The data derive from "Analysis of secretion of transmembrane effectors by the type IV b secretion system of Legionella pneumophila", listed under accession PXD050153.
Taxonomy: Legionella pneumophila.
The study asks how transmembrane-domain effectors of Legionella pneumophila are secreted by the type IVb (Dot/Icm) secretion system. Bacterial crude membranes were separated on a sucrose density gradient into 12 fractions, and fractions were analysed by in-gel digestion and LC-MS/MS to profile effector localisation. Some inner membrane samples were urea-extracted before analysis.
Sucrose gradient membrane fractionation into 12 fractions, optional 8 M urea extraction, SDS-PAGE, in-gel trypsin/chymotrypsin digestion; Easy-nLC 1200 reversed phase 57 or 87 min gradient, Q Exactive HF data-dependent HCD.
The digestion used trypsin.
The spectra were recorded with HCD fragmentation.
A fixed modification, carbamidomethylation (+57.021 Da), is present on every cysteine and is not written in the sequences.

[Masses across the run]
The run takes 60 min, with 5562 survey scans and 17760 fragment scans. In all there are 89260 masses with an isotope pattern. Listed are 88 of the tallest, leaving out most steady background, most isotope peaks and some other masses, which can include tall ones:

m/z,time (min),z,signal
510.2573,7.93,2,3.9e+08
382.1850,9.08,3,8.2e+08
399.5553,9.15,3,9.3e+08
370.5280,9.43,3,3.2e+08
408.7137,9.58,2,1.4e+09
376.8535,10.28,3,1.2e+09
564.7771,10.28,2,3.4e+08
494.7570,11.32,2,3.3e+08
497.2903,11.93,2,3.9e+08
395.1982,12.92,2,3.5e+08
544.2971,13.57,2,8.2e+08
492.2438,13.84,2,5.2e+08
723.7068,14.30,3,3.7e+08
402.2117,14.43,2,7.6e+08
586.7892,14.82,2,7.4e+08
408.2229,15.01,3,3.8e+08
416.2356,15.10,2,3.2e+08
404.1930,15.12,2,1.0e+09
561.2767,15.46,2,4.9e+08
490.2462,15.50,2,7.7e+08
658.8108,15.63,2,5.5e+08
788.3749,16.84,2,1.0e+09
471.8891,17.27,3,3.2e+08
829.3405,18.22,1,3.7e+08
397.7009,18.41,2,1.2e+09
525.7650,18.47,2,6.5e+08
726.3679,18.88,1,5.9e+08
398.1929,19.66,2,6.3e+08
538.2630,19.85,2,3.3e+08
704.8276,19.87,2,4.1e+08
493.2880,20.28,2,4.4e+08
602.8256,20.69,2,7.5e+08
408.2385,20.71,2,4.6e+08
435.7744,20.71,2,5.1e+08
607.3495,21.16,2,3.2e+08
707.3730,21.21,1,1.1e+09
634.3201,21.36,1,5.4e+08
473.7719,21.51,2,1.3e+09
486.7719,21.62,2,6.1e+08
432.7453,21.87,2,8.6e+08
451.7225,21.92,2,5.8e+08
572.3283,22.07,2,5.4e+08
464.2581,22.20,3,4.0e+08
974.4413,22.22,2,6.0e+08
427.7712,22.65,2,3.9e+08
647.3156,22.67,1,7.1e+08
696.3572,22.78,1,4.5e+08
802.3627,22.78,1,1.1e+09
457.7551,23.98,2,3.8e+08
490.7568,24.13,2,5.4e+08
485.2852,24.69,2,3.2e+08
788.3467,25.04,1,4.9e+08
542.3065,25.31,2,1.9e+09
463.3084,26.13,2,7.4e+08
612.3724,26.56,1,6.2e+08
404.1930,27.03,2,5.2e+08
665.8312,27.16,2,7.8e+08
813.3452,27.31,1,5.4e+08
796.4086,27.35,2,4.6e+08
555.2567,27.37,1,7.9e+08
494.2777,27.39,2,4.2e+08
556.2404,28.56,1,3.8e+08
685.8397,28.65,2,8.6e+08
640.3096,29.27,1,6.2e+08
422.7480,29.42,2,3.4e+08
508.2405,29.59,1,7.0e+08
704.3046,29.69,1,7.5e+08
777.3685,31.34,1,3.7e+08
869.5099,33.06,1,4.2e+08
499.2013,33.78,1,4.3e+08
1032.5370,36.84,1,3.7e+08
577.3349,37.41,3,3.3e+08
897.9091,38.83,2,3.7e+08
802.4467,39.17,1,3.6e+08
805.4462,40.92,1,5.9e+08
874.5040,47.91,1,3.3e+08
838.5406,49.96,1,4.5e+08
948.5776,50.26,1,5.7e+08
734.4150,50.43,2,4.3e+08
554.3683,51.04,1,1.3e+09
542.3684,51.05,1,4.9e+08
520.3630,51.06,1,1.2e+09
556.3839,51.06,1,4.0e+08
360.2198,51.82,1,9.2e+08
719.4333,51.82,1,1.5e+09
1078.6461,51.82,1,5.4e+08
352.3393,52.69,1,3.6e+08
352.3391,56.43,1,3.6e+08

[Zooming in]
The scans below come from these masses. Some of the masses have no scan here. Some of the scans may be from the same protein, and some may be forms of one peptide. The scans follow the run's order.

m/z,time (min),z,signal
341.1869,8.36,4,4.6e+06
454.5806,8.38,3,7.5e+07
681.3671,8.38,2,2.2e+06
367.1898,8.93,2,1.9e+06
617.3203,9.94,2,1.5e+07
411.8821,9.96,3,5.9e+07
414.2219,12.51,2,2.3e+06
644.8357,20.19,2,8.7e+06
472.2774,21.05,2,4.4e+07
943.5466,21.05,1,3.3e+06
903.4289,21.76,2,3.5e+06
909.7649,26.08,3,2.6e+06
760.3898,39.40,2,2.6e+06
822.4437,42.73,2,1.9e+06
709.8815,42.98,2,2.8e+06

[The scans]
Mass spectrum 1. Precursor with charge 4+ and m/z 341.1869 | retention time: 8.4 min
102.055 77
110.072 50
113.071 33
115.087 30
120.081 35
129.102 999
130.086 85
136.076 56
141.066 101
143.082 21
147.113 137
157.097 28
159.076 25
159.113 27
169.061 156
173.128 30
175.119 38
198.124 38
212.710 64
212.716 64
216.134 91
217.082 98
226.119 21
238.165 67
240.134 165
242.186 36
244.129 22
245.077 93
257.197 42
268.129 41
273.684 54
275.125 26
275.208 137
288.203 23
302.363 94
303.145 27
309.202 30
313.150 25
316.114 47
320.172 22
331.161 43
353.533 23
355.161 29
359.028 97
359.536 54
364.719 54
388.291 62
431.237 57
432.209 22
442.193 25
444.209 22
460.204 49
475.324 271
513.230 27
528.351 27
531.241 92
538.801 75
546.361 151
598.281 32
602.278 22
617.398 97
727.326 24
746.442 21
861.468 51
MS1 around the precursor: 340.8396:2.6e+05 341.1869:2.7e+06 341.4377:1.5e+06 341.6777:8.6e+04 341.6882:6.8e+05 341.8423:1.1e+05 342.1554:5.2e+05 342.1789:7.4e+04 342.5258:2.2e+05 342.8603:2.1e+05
Interpretation: EGVSKDEAASIKK
Confidence in the match: 99%
Source protein: Large ribosomal subunit protein bL12 (rplL, Q5ZYQ1)
Peak identities: 102.055 is a1, 129.102 is y1-H2O, 130.086 is y1-NH3, 147.113 is y1, 159.076 is a2, 159.113 is y4(3+), 169.061 is b2-H2O, 226.119 is int. GVS-H2O, 238.165 is y4(2+), 244.129 is int. GVS, 257.197 is y2-H2O, 268.129 is b3-H2O, 273.684 is y5(2+), 275.208 is y2, 309.202 is y6(2+), 313.150 is int. SKD-H2O, 316.114 is int. DEA, 331.161 is int. SKD, 355.161 is b4-H2O, 359.536 is y10(3+), 364.719 is y7-H2O(2+), 388.291 is y3, 431.237 is y8(2+), 444.209 is b9(2+), 460.204 is int. SKDE, 475.324 is y4, 528.351 is y5-H2O, 538.801 is y10(2+), 546.361 is y5, 598.281 is b6-H2O, 617.398 is y6, 727.326 is b7-H2O, 746.442 is y7, 861.468 is y8

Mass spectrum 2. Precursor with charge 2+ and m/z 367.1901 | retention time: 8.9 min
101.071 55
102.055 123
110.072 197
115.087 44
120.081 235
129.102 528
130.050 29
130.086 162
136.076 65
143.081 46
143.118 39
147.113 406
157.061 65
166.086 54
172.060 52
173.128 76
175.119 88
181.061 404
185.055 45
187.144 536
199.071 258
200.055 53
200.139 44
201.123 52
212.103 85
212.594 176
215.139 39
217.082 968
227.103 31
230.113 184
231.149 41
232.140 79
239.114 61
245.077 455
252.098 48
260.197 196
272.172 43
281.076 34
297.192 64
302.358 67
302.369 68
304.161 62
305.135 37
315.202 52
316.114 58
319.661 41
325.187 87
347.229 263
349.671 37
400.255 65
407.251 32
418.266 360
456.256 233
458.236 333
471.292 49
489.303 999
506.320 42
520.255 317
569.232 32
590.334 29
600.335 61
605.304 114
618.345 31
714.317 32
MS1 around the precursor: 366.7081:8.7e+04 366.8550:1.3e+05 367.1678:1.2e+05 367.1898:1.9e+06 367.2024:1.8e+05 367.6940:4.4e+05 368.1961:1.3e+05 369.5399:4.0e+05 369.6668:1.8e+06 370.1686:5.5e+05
Interpretation: DEAASIK
Confidence in the match: 99%
Source protein: Large ribosomal subunit protein bL12 (rplL, Q5ZYQ1)
Peak identities: 102.055 is E immonium, 115.087 is int. AA-CO, 129.102 is y1-H2O, 130.086 is y1-NH3, 143.081 is int. AA, 147.113 is y1, 201.123 is y4-NH3(2+), 212.103 is int. AAS-H2O, 217.082 is a2, 230.113 is int. AAS, 245.077 is b2, 260.197 is y2, 316.114 is b3, 347.229 is y3, 400.255 is y4-H2O, 418.266 is y4, 471.292 is y5-H2O, 489.303 is y5, 600.335 is y6-H2O, 618.345 is y6

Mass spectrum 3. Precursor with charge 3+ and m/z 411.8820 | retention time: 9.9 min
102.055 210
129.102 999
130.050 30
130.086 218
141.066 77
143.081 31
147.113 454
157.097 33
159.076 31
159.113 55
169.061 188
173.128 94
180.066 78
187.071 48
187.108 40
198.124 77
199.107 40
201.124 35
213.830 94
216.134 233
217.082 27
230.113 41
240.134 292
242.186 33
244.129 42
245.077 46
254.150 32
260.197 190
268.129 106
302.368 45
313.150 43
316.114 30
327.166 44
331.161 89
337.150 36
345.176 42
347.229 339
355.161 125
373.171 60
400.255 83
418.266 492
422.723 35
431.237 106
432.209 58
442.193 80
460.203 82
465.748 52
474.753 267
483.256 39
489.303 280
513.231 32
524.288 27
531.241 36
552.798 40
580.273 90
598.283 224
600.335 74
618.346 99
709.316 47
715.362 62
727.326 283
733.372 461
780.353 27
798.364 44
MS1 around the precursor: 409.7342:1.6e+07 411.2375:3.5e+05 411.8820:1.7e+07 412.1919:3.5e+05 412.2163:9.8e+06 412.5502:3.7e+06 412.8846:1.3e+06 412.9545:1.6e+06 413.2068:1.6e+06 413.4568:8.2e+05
Relative to scan 1, this peptide measures about 128.09 Da lighter. The peaks in common include scan 1's y1. Moved by the same mass: scan 1's y3 to 260.197 (y2 here), y4 to 347.229 (y3 here), y5 to 418.266 (y4 here), y6 to 489.303 (y5 here), y7 to 618.346 (y6 here).
Interpretation: EGVSKDEAASIK
Confidence in the match: 99%
Source protein: Large ribosomal subunit protein bL12 (rplL, Q5ZYQ1)
Peak identities: 102.055 is a1, 129.102 is y1-H2O, 130.086 is y1-NH3, 143.081 is int. AA, 147.113 is y1, 157.097 is int. GV, 159.076 is a2, 159.113 is int. VS-CO, 169.061 is b2-H2O, 187.071 is b2, 187.108 is int. VS, 198.124 is int. SK-H2O, 201.124 is y4-NH3(2+), 216.134 is int. SK, 217.082 is int. DE-CO, 230.113 is int. AAS, 242.186 is y2-H2O, 244.129 is int. KD, 245.077 is int. DE, 260.197 is y2, 268.129 is b3-H2O, 313.150 is int. SKD-H2O, 316.114 is int. DEA, 331.161 is int. SKD, 345.176 is a4, 347.229 is y3, 355.161 is b4-H2O, 373.171 is b4, 400.255 is y4-H2O, 418.266 is y4, 422.723 is y8-NH3(2+), 431.237 is y8(2+), 460.203 is int. SKDE, 465.748 is y9-H2O(2+), 474.753 is y9(2+), 483.256 is b5-H2O, 489.303 is y5, 524.288 is y10(2+), 552.798 is y11(2+), 598.283 is b6-H2O, 600.335 is y6-H2O, 618.346 is y6, 715.362 is y7-H2O, 727.326 is b7-H2O, 733.372 is y7, 798.364 is b8-H2O

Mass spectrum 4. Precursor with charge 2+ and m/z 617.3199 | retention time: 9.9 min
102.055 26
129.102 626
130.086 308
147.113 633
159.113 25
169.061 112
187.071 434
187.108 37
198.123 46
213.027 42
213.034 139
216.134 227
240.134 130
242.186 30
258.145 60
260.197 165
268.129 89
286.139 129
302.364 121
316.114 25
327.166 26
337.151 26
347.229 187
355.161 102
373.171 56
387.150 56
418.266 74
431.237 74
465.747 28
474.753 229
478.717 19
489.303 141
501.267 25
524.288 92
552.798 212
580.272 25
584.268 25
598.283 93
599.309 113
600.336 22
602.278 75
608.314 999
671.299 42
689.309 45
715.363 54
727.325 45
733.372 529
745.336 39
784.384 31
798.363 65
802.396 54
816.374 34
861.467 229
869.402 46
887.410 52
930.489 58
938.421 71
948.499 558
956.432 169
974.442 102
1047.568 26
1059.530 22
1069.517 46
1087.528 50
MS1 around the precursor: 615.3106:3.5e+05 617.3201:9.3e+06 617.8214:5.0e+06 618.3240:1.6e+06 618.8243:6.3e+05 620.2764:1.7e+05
The same neutral mass as scan 3, at another charge and at about the same time. The peaks in common include that scan's y3, y4, y5, y7, y8(2+), y9(2+), y10(2+) and y11(2+).
Interpretation: EGVSKDEAASIK
Confidence in the match: 99%
Source protein: Large ribosomal subunit protein bL12 (rplL, Q5ZYQ1)
Peak identities: 102.055 is a1, 129.102 is y1-H2O, 130.086 is y1-NH3, 147.113 is y1, 159.113 is int. VS-CO, 169.061 is b2-H2O, 187.071 is b2, 187.108 is int. VS, 198.123 is int. SK-H2O, 216.134 is int. SK, 242.186 is y2-H2O, 258.145 is a3, 260.197 is y2, 268.129 is b3-H2O, 286.139 is b3, 316.114 is int. DEA, 347.229 is y3, 355.161 is b4-H2O, 373.171 is b4, 387.150 is int. DEAA, 418.266 is y4, 431.237 is y8(2+), 465.747 is y9-H2O(2+), 474.753 is y9(2+), 478.717 is b10-H2O(2+), 489.303 is y5, 501.267 is b5, 524.288 is y10(2+), 552.798 is y11(2+), 598.283 is b6-H2O, 600.336 is y6-H2O, 608.314 is parent-H2O(2+), 715.363 is y7-H2O, 727.325 is b7-H2O, 733.372 is y7, 745.336 is b7, 798.363 is b8-H2O, 816.374 is b8, 861.467 is y8, 869.402 is b9-H2O, 887.410 is b9, 930.489 is y9-H2O, 948.499 is y9, 956.432 is b10-H2O, 974.442 is b10, 1047.568 is y10, 1059.530 is a11, 1069.517 is b11-H2O, 1087.528 is b11

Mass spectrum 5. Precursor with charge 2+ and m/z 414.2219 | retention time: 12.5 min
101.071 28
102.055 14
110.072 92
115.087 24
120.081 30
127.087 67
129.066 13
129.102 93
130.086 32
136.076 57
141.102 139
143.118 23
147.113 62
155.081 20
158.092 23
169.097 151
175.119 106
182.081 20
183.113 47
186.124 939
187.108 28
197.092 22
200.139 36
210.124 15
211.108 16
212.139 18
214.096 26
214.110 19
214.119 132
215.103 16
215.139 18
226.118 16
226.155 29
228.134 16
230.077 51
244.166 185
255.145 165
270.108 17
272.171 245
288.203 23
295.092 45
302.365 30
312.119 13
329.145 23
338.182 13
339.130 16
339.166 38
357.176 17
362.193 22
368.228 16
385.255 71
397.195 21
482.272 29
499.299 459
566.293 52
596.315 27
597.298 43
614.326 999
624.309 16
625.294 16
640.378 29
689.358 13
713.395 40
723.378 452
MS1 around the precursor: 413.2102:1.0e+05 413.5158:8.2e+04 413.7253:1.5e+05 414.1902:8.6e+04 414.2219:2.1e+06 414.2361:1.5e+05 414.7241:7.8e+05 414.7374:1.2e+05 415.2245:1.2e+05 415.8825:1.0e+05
Interpretation: NVDNIPR
Confidence in the match: 99%
Source protein: DUF945 domain-containing protein (JBJ86_06030, A0AAN5PGD9)
Peak identities: 158.092 is y1-NH3, 175.119 is y1, 186.124 is a2, 187.108 is int. VD-CO, 197.092 is b2-NH3, 200.139 is int. NI-CO, 214.119 is b2, 215.103 is int. VD, 228.134 is int. NI, 230.077 is int. DN, 255.145 is y2-NH3, 272.171 is y2, 312.119 is b3-NH3, 329.145 is b3, 368.228 is y3-NH3, 385.255 is y3, 482.272 is y4-NH3, 499.299 is y4, 596.315 is y5-H2O, 597.298 is y5-NH3, 614.326 is y5, 713.395 is y6

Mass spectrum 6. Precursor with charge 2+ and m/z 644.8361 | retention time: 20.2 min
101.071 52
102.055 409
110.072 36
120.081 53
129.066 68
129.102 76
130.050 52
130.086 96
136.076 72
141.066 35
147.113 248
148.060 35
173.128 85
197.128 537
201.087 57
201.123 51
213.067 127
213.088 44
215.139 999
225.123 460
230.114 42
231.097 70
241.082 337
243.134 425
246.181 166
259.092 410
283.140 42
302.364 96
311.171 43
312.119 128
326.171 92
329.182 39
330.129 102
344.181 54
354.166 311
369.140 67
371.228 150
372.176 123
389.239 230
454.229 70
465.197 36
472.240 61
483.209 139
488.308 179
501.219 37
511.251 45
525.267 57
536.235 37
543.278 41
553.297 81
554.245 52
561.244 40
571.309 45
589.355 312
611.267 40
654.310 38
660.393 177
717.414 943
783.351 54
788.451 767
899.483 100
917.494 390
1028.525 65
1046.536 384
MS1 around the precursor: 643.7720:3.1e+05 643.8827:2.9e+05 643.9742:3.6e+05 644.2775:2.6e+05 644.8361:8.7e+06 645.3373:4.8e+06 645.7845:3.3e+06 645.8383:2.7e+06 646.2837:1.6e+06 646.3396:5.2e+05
Interpretation: ELEEAGATVE[Methyl]VK
Confidence in the match: 90%
Source protein: Large ribosomal subunit protein bL12 (rplL, Q5ZYQ1)
Peak identities: 101.071 is int. AG-CO, 102.055 is a1, 129.066 is int. AG, 129.102 is y1-H2O, 130.086 is y1-NH3, 147.113 is y1, 173.128 is int. TV-CO, 201.087 is int. EA, 201.123 is int. TV, 215.139 is a2, 225.123 is b2-H2O, 230.114 is int. GAT, 231.097 is int. EE-CO, 241.082 is int. EE-H2O, 243.134 is b2, 246.181 is y2, 259.092 is int. EE, 312.119 is int. EEA-H2O, 329.182 is int. GATV, 330.129 is int. EEA, 344.181 is a3, 354.166 is b3-H2O, 371.228 is y3-H2O, 372.176 is b3, 389.239 is y3, 483.209 is b4-H2O, 488.308 is y4, 501.219 is b4, 554.245 is b5-H2O, 571.309 is y11-H2O(2+), 589.355 is y5, 611.267 is b6-H2O, 660.393 is y6, 717.414 is y7, 783.351 is b8-H2O, 788.451 is y8, 899.483 is y9-H2O, 917.494 is y9, 1028.525 is y10-H2O, 1046.536 is y10

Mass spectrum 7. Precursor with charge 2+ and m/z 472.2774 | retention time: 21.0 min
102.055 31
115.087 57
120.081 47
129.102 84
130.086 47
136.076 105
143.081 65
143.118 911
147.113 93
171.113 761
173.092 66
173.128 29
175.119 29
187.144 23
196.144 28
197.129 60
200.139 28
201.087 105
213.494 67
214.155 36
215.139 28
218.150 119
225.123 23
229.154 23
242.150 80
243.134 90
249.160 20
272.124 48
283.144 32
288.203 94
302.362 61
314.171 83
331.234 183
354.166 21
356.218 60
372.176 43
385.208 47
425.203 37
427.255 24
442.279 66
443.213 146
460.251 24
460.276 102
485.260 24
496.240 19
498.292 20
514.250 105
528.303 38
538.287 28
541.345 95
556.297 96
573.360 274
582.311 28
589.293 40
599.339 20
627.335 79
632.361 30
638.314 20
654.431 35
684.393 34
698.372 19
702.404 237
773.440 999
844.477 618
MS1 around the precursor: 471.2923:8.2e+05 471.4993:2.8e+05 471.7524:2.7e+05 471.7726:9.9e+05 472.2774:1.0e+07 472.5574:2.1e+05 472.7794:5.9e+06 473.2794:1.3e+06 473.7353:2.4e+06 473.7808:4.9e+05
Interpretation: VAAELELAK
Confidence in the match: 99%
Source protein: Tol-Pal system protein TolR (tolR, A0A128W0C9)
Peak identities: 102.055 is E immonium, 115.087 is int. AA-CO, 129.102 is y1-H2O, 130.086 is y1-NH3, 143.081 is int. AA, 143.118 is a2, 147.113 is y1, 171.113 is b2, 173.092 is int. AE-CO, 200.139 is y2-H2O, 201.087 is int. AE, 214.155 is a3, 215.139 is int. EL-CO, 218.150 is y2, 225.123 is int. EL-H2O, 242.150 is b3, 243.134 is int. EL, 272.124 is int. AAE, 314.171 is int. AEL, 331.234 is y3, 354.166 is int. ELE-H2O, 356.218 is int. LEL, 372.176 is int. ELE, 385.208 is int. AAEL, 427.255 is int. LELA, 443.213 is int. AELE, 460.276 is y4, 485.260 is int. ELEL, 573.360 is y5, 684.393 is y6-H2O, 702.404 is y6, 773.440 is y7, 844.477 is y8

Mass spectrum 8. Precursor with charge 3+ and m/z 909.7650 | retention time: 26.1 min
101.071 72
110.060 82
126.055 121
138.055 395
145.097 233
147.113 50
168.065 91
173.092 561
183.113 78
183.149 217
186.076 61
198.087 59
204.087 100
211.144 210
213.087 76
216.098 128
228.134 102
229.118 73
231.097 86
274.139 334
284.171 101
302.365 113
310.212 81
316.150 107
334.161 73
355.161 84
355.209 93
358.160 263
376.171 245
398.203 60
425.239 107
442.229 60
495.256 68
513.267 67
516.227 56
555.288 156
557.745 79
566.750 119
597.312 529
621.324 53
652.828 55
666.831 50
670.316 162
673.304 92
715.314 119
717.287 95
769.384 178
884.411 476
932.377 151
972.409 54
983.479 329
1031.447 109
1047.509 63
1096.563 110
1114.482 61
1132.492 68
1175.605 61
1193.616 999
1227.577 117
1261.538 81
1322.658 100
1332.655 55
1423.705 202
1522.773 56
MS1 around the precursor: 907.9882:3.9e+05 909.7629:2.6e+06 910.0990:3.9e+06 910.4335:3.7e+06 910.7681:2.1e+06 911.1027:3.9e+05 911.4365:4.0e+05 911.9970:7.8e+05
Interpretation: TATPAADM[Oxidation]SQSQVTEPLVDVDAEAHK
Confidence in the match: 99%
Source protein: DUF945 domain-containing protein (JBJ86_06030, A0AAN5PGD9)
Peak identities: 101.071 is Q immonium, 145.097 is a2, 147.113 is y1, 173.092 is b2, 183.149 is int. PL-CO, 198.087 is int. SQ-H2O, 211.144 is int. PL, 213.087 is int. TE-H2O, 216.098 is int. SQ, 228.134 is int. QV, 231.097 is int. TE, 274.139 is b3, 284.171 is y2, 310.212 is int. PLV, 355.161 is int. PAAD, 355.209 is y3, 425.239 is int. PLVD, 442.229 is b5, 495.256 is b6-H2O, 513.267 is b6, 555.288 is y5, 597.312 is y11(2+), 652.828 is y12-H2O(2+), 670.316 is y6, 769.384 is y7, 884.411 is y8, 972.409 is b10-H2O, 983.479 is y9, 1096.563 is y10, 1175.605 is y11-H2O, 1193.616 is y11, 1227.577 is y23(2+), 1322.658 is y12, 1423.705 is y13, 1522.773 is y14

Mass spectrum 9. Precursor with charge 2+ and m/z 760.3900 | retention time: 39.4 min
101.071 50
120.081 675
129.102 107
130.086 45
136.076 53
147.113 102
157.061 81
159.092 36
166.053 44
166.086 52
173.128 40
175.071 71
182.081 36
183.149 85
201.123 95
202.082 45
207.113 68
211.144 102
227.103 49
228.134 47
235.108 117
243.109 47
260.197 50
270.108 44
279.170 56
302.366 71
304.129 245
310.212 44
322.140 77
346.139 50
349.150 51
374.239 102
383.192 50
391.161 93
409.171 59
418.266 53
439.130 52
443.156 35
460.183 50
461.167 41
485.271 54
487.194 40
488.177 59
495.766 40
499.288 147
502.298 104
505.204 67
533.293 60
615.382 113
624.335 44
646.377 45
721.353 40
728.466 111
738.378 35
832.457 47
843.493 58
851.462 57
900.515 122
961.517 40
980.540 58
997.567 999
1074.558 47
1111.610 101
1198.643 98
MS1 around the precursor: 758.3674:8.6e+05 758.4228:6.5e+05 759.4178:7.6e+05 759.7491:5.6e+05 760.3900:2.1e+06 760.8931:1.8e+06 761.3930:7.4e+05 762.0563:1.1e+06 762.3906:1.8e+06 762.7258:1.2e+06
Interpretation: SSFSNPGDLLQNLK
Confidence in the match: 99%
Source protein: DUF945 domain-containing protein (JBJ86_06030, A0AAN5PGD9)
Peak identities: 101.071 is Q immonium, 120.081 is F immonium, 129.102 is y1-H2O, 130.086 is y1-NH3, 147.113 is y1, 157.061 is b2-H2O, 175.071 is b2, 202.082 is int. SN, 207.113 is int. SF-CO, 228.134 is int. NL, 235.108 is int. SF, 243.109 is int. QN, 260.197 is y2, 270.108 is int. PGD, 304.129 is b3-H2O, 322.140 is b3, 349.150 is int. FSN, 374.239 is y3, 383.192 is int. PGDL, 391.161 is b4-H2O, 409.171 is b4, 485.271 is y4-NH3, 499.288 is y9(2+), 502.298 is y4, 505.204 is b5-H2O, 615.382 is y5, 624.335 is int. PGDLLQ, 728.466 is y6, 843.493 is y7, 900.515 is y8, 980.540 is y9-NH3, 997.567 is y9, 1111.610 is y10, 1198.643 is y11
Probable second peptide in the scan: IPLVKPEPNDVNQWIDTGLK (3+), giving 211.144 is b2, 418.266 is y4, 533.293 is y5, 646.377 is y6, 832.457 is y7, 1074.558 is y9

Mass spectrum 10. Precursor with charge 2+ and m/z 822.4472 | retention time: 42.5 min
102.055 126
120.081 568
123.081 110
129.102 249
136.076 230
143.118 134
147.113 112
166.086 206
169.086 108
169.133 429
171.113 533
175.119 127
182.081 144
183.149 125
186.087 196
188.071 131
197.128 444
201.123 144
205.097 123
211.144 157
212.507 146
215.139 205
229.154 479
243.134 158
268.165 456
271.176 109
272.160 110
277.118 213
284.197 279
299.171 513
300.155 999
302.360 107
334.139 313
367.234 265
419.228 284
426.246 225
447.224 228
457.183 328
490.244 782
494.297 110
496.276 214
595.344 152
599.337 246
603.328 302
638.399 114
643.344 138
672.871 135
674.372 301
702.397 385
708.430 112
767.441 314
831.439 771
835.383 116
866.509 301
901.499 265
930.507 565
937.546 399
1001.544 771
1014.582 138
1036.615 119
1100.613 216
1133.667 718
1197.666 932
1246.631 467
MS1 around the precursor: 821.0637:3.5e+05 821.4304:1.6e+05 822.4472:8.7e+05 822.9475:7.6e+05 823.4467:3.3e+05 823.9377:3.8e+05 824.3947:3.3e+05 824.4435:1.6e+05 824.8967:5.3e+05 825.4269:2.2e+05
Interpretation: LGEFPVAVEVIPM[Oxidation]AR
Confidence in the match: 99%
Source protein: Ribose-5-phosphate isomerase A (rpiA, Q5ZZB7)
Peak identities: 102.055 is E immonium, 120.081 is F immonium, 143.118 is a2, 169.133 is int. PV-CO, 171.113 is b2, 175.119 is y1, 183.149 is int. IP-CO, 197.128 is int. PV, 211.144 is int. IP, 268.165 is int. PVA, 272.160 is a3, 277.118 is int. EF, 300.155 is b3, 334.139 is int. GEF, 367.234 is int. PVAV, 419.228 is a4, 426.246 is y4-CH4SO, 447.224 is b4, 490.244 is y4, 496.276 is int. PVAVE, 595.344 is int. PVAVEV, 599.337 is y11(2+), 603.328 is y5, 638.399 is y6-CH4SO, 643.344 is b6, 672.871 is y12(2+), 702.397 is y6, 767.441 is y7-CH4SO, 831.439 is y7, 866.509 is y8-CH4SO, 930.507 is y8, 937.546 is y9-CH4SO, 1001.544 is y9, 1036.615 is y10-CH4SO, 1100.613 is y10, 1133.667 is y11-CH4SO, 1197.666 is y11

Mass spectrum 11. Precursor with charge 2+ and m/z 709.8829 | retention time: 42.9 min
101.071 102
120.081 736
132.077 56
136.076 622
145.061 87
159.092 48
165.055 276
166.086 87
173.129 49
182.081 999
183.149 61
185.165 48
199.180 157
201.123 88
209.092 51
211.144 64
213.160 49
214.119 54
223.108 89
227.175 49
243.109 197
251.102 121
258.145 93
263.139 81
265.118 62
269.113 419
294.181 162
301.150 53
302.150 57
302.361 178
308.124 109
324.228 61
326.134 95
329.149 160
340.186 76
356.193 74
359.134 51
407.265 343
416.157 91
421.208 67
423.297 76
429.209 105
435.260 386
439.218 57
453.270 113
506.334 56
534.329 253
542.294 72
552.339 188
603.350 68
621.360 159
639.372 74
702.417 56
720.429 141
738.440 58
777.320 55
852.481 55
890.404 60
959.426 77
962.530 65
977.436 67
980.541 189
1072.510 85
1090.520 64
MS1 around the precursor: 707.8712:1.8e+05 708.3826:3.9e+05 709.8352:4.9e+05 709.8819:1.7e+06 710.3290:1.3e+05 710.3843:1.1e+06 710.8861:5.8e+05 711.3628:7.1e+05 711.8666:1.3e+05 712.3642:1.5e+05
Interpretation: EPIIVSVNQLGSY
Confidence in the match: 99%
Source protein: Tol-Pal system protein TolR (tolR, A0A128W0C9)
Peak identities: 101.071 is Q immonium, 136.076 is Y immonium, 145.061 is int. GS, 182.081 is y1, 183.149 is int. PI-CO, 185.165 is int. IV-CO, 199.180 is int. II-CO, 209.092 is b2-H2O, 211.144 is int. PI, 213.160 is int. IV, 214.119 is int. VN, 227.175 is int. II, 243.109 is int. NQ, 251.102 is y2-H2O, 258.145 is int. LGS, 269.113 is y2, 301.150 is int. SVN, 308.124 is y3-H2O, 324.228 is int. PII, 326.134 is y3, 340.186 is b3, 356.193 is int. NQL, 421.208 is y4-H2O, 423.297 is int. PIIV, 429.209 is int. SVNQ, 435.260 is b4-H2O, 439.218 is y4, 453.270 is b4, 534.329 is b5-H2O, 552.339 is b5, 621.360 is b6-H2O, 639.372 is b6, 720.429 is b7-H2O, 738.440 is b7, 852.481 is b8, 962.530 is b9-H2O, 980.541 is b9

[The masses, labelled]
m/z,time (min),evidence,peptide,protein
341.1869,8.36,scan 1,EGVSKDEAASIKK,rplL
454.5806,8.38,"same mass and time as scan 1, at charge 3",EGVSKDEAASIKK,rplL
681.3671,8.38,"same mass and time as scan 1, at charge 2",EGVSKDEAASIKK,rplL
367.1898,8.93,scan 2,DEAASIK,rplL
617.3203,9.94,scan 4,EGVSKDEAASIK,rplL
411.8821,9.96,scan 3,EGVSKDEAASIK,rplL
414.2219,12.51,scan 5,NVDNIPR,DUF945 domain-containing protein (A0AAN5PGD9)
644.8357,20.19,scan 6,ELEEAGATVE[Methyl]VK,rplL
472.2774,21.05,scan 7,VAAELELAK,tolR
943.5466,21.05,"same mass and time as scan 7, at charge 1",VAAELELAK,tolR
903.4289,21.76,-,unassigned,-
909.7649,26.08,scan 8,TATPAADM[Oxidation]SQSQVTEPLVDVDAEAHK,DUF945 domain-containing protein (A0AAN5PGD9)
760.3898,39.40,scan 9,SSFSNPGDLLQNLK,DUF945 domain-containing protein (A0AAN5PGD9)
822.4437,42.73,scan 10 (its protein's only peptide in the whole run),LGEFPVAVEVIPM[Oxidation]AR,rpiA (rests on one peptide)
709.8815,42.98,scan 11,EPIIVSVNQLGSY,tolR

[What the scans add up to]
- Scans 1, 2, 3, 4 and 6: 4 peptides of Large ribosomal subunit protein bL12 (rplL, Q5ZYQ1). These scans cover residues 102-126 of its 126 residues.
- Scans 5, 8 and 9: 3 peptides of DUF945 domain-containing protein (JBJ86_06030, A0AAN5PGD9). These scans cover residues 33-39, 340-353 and 377-402 of its 448 residues.
- Scans 7 and 11: 2 peptides of Tol-Pal system protein TolR (tolR, A0A128W0C9). These scans cover residues 60-72 and 93-101 of its 151 residues.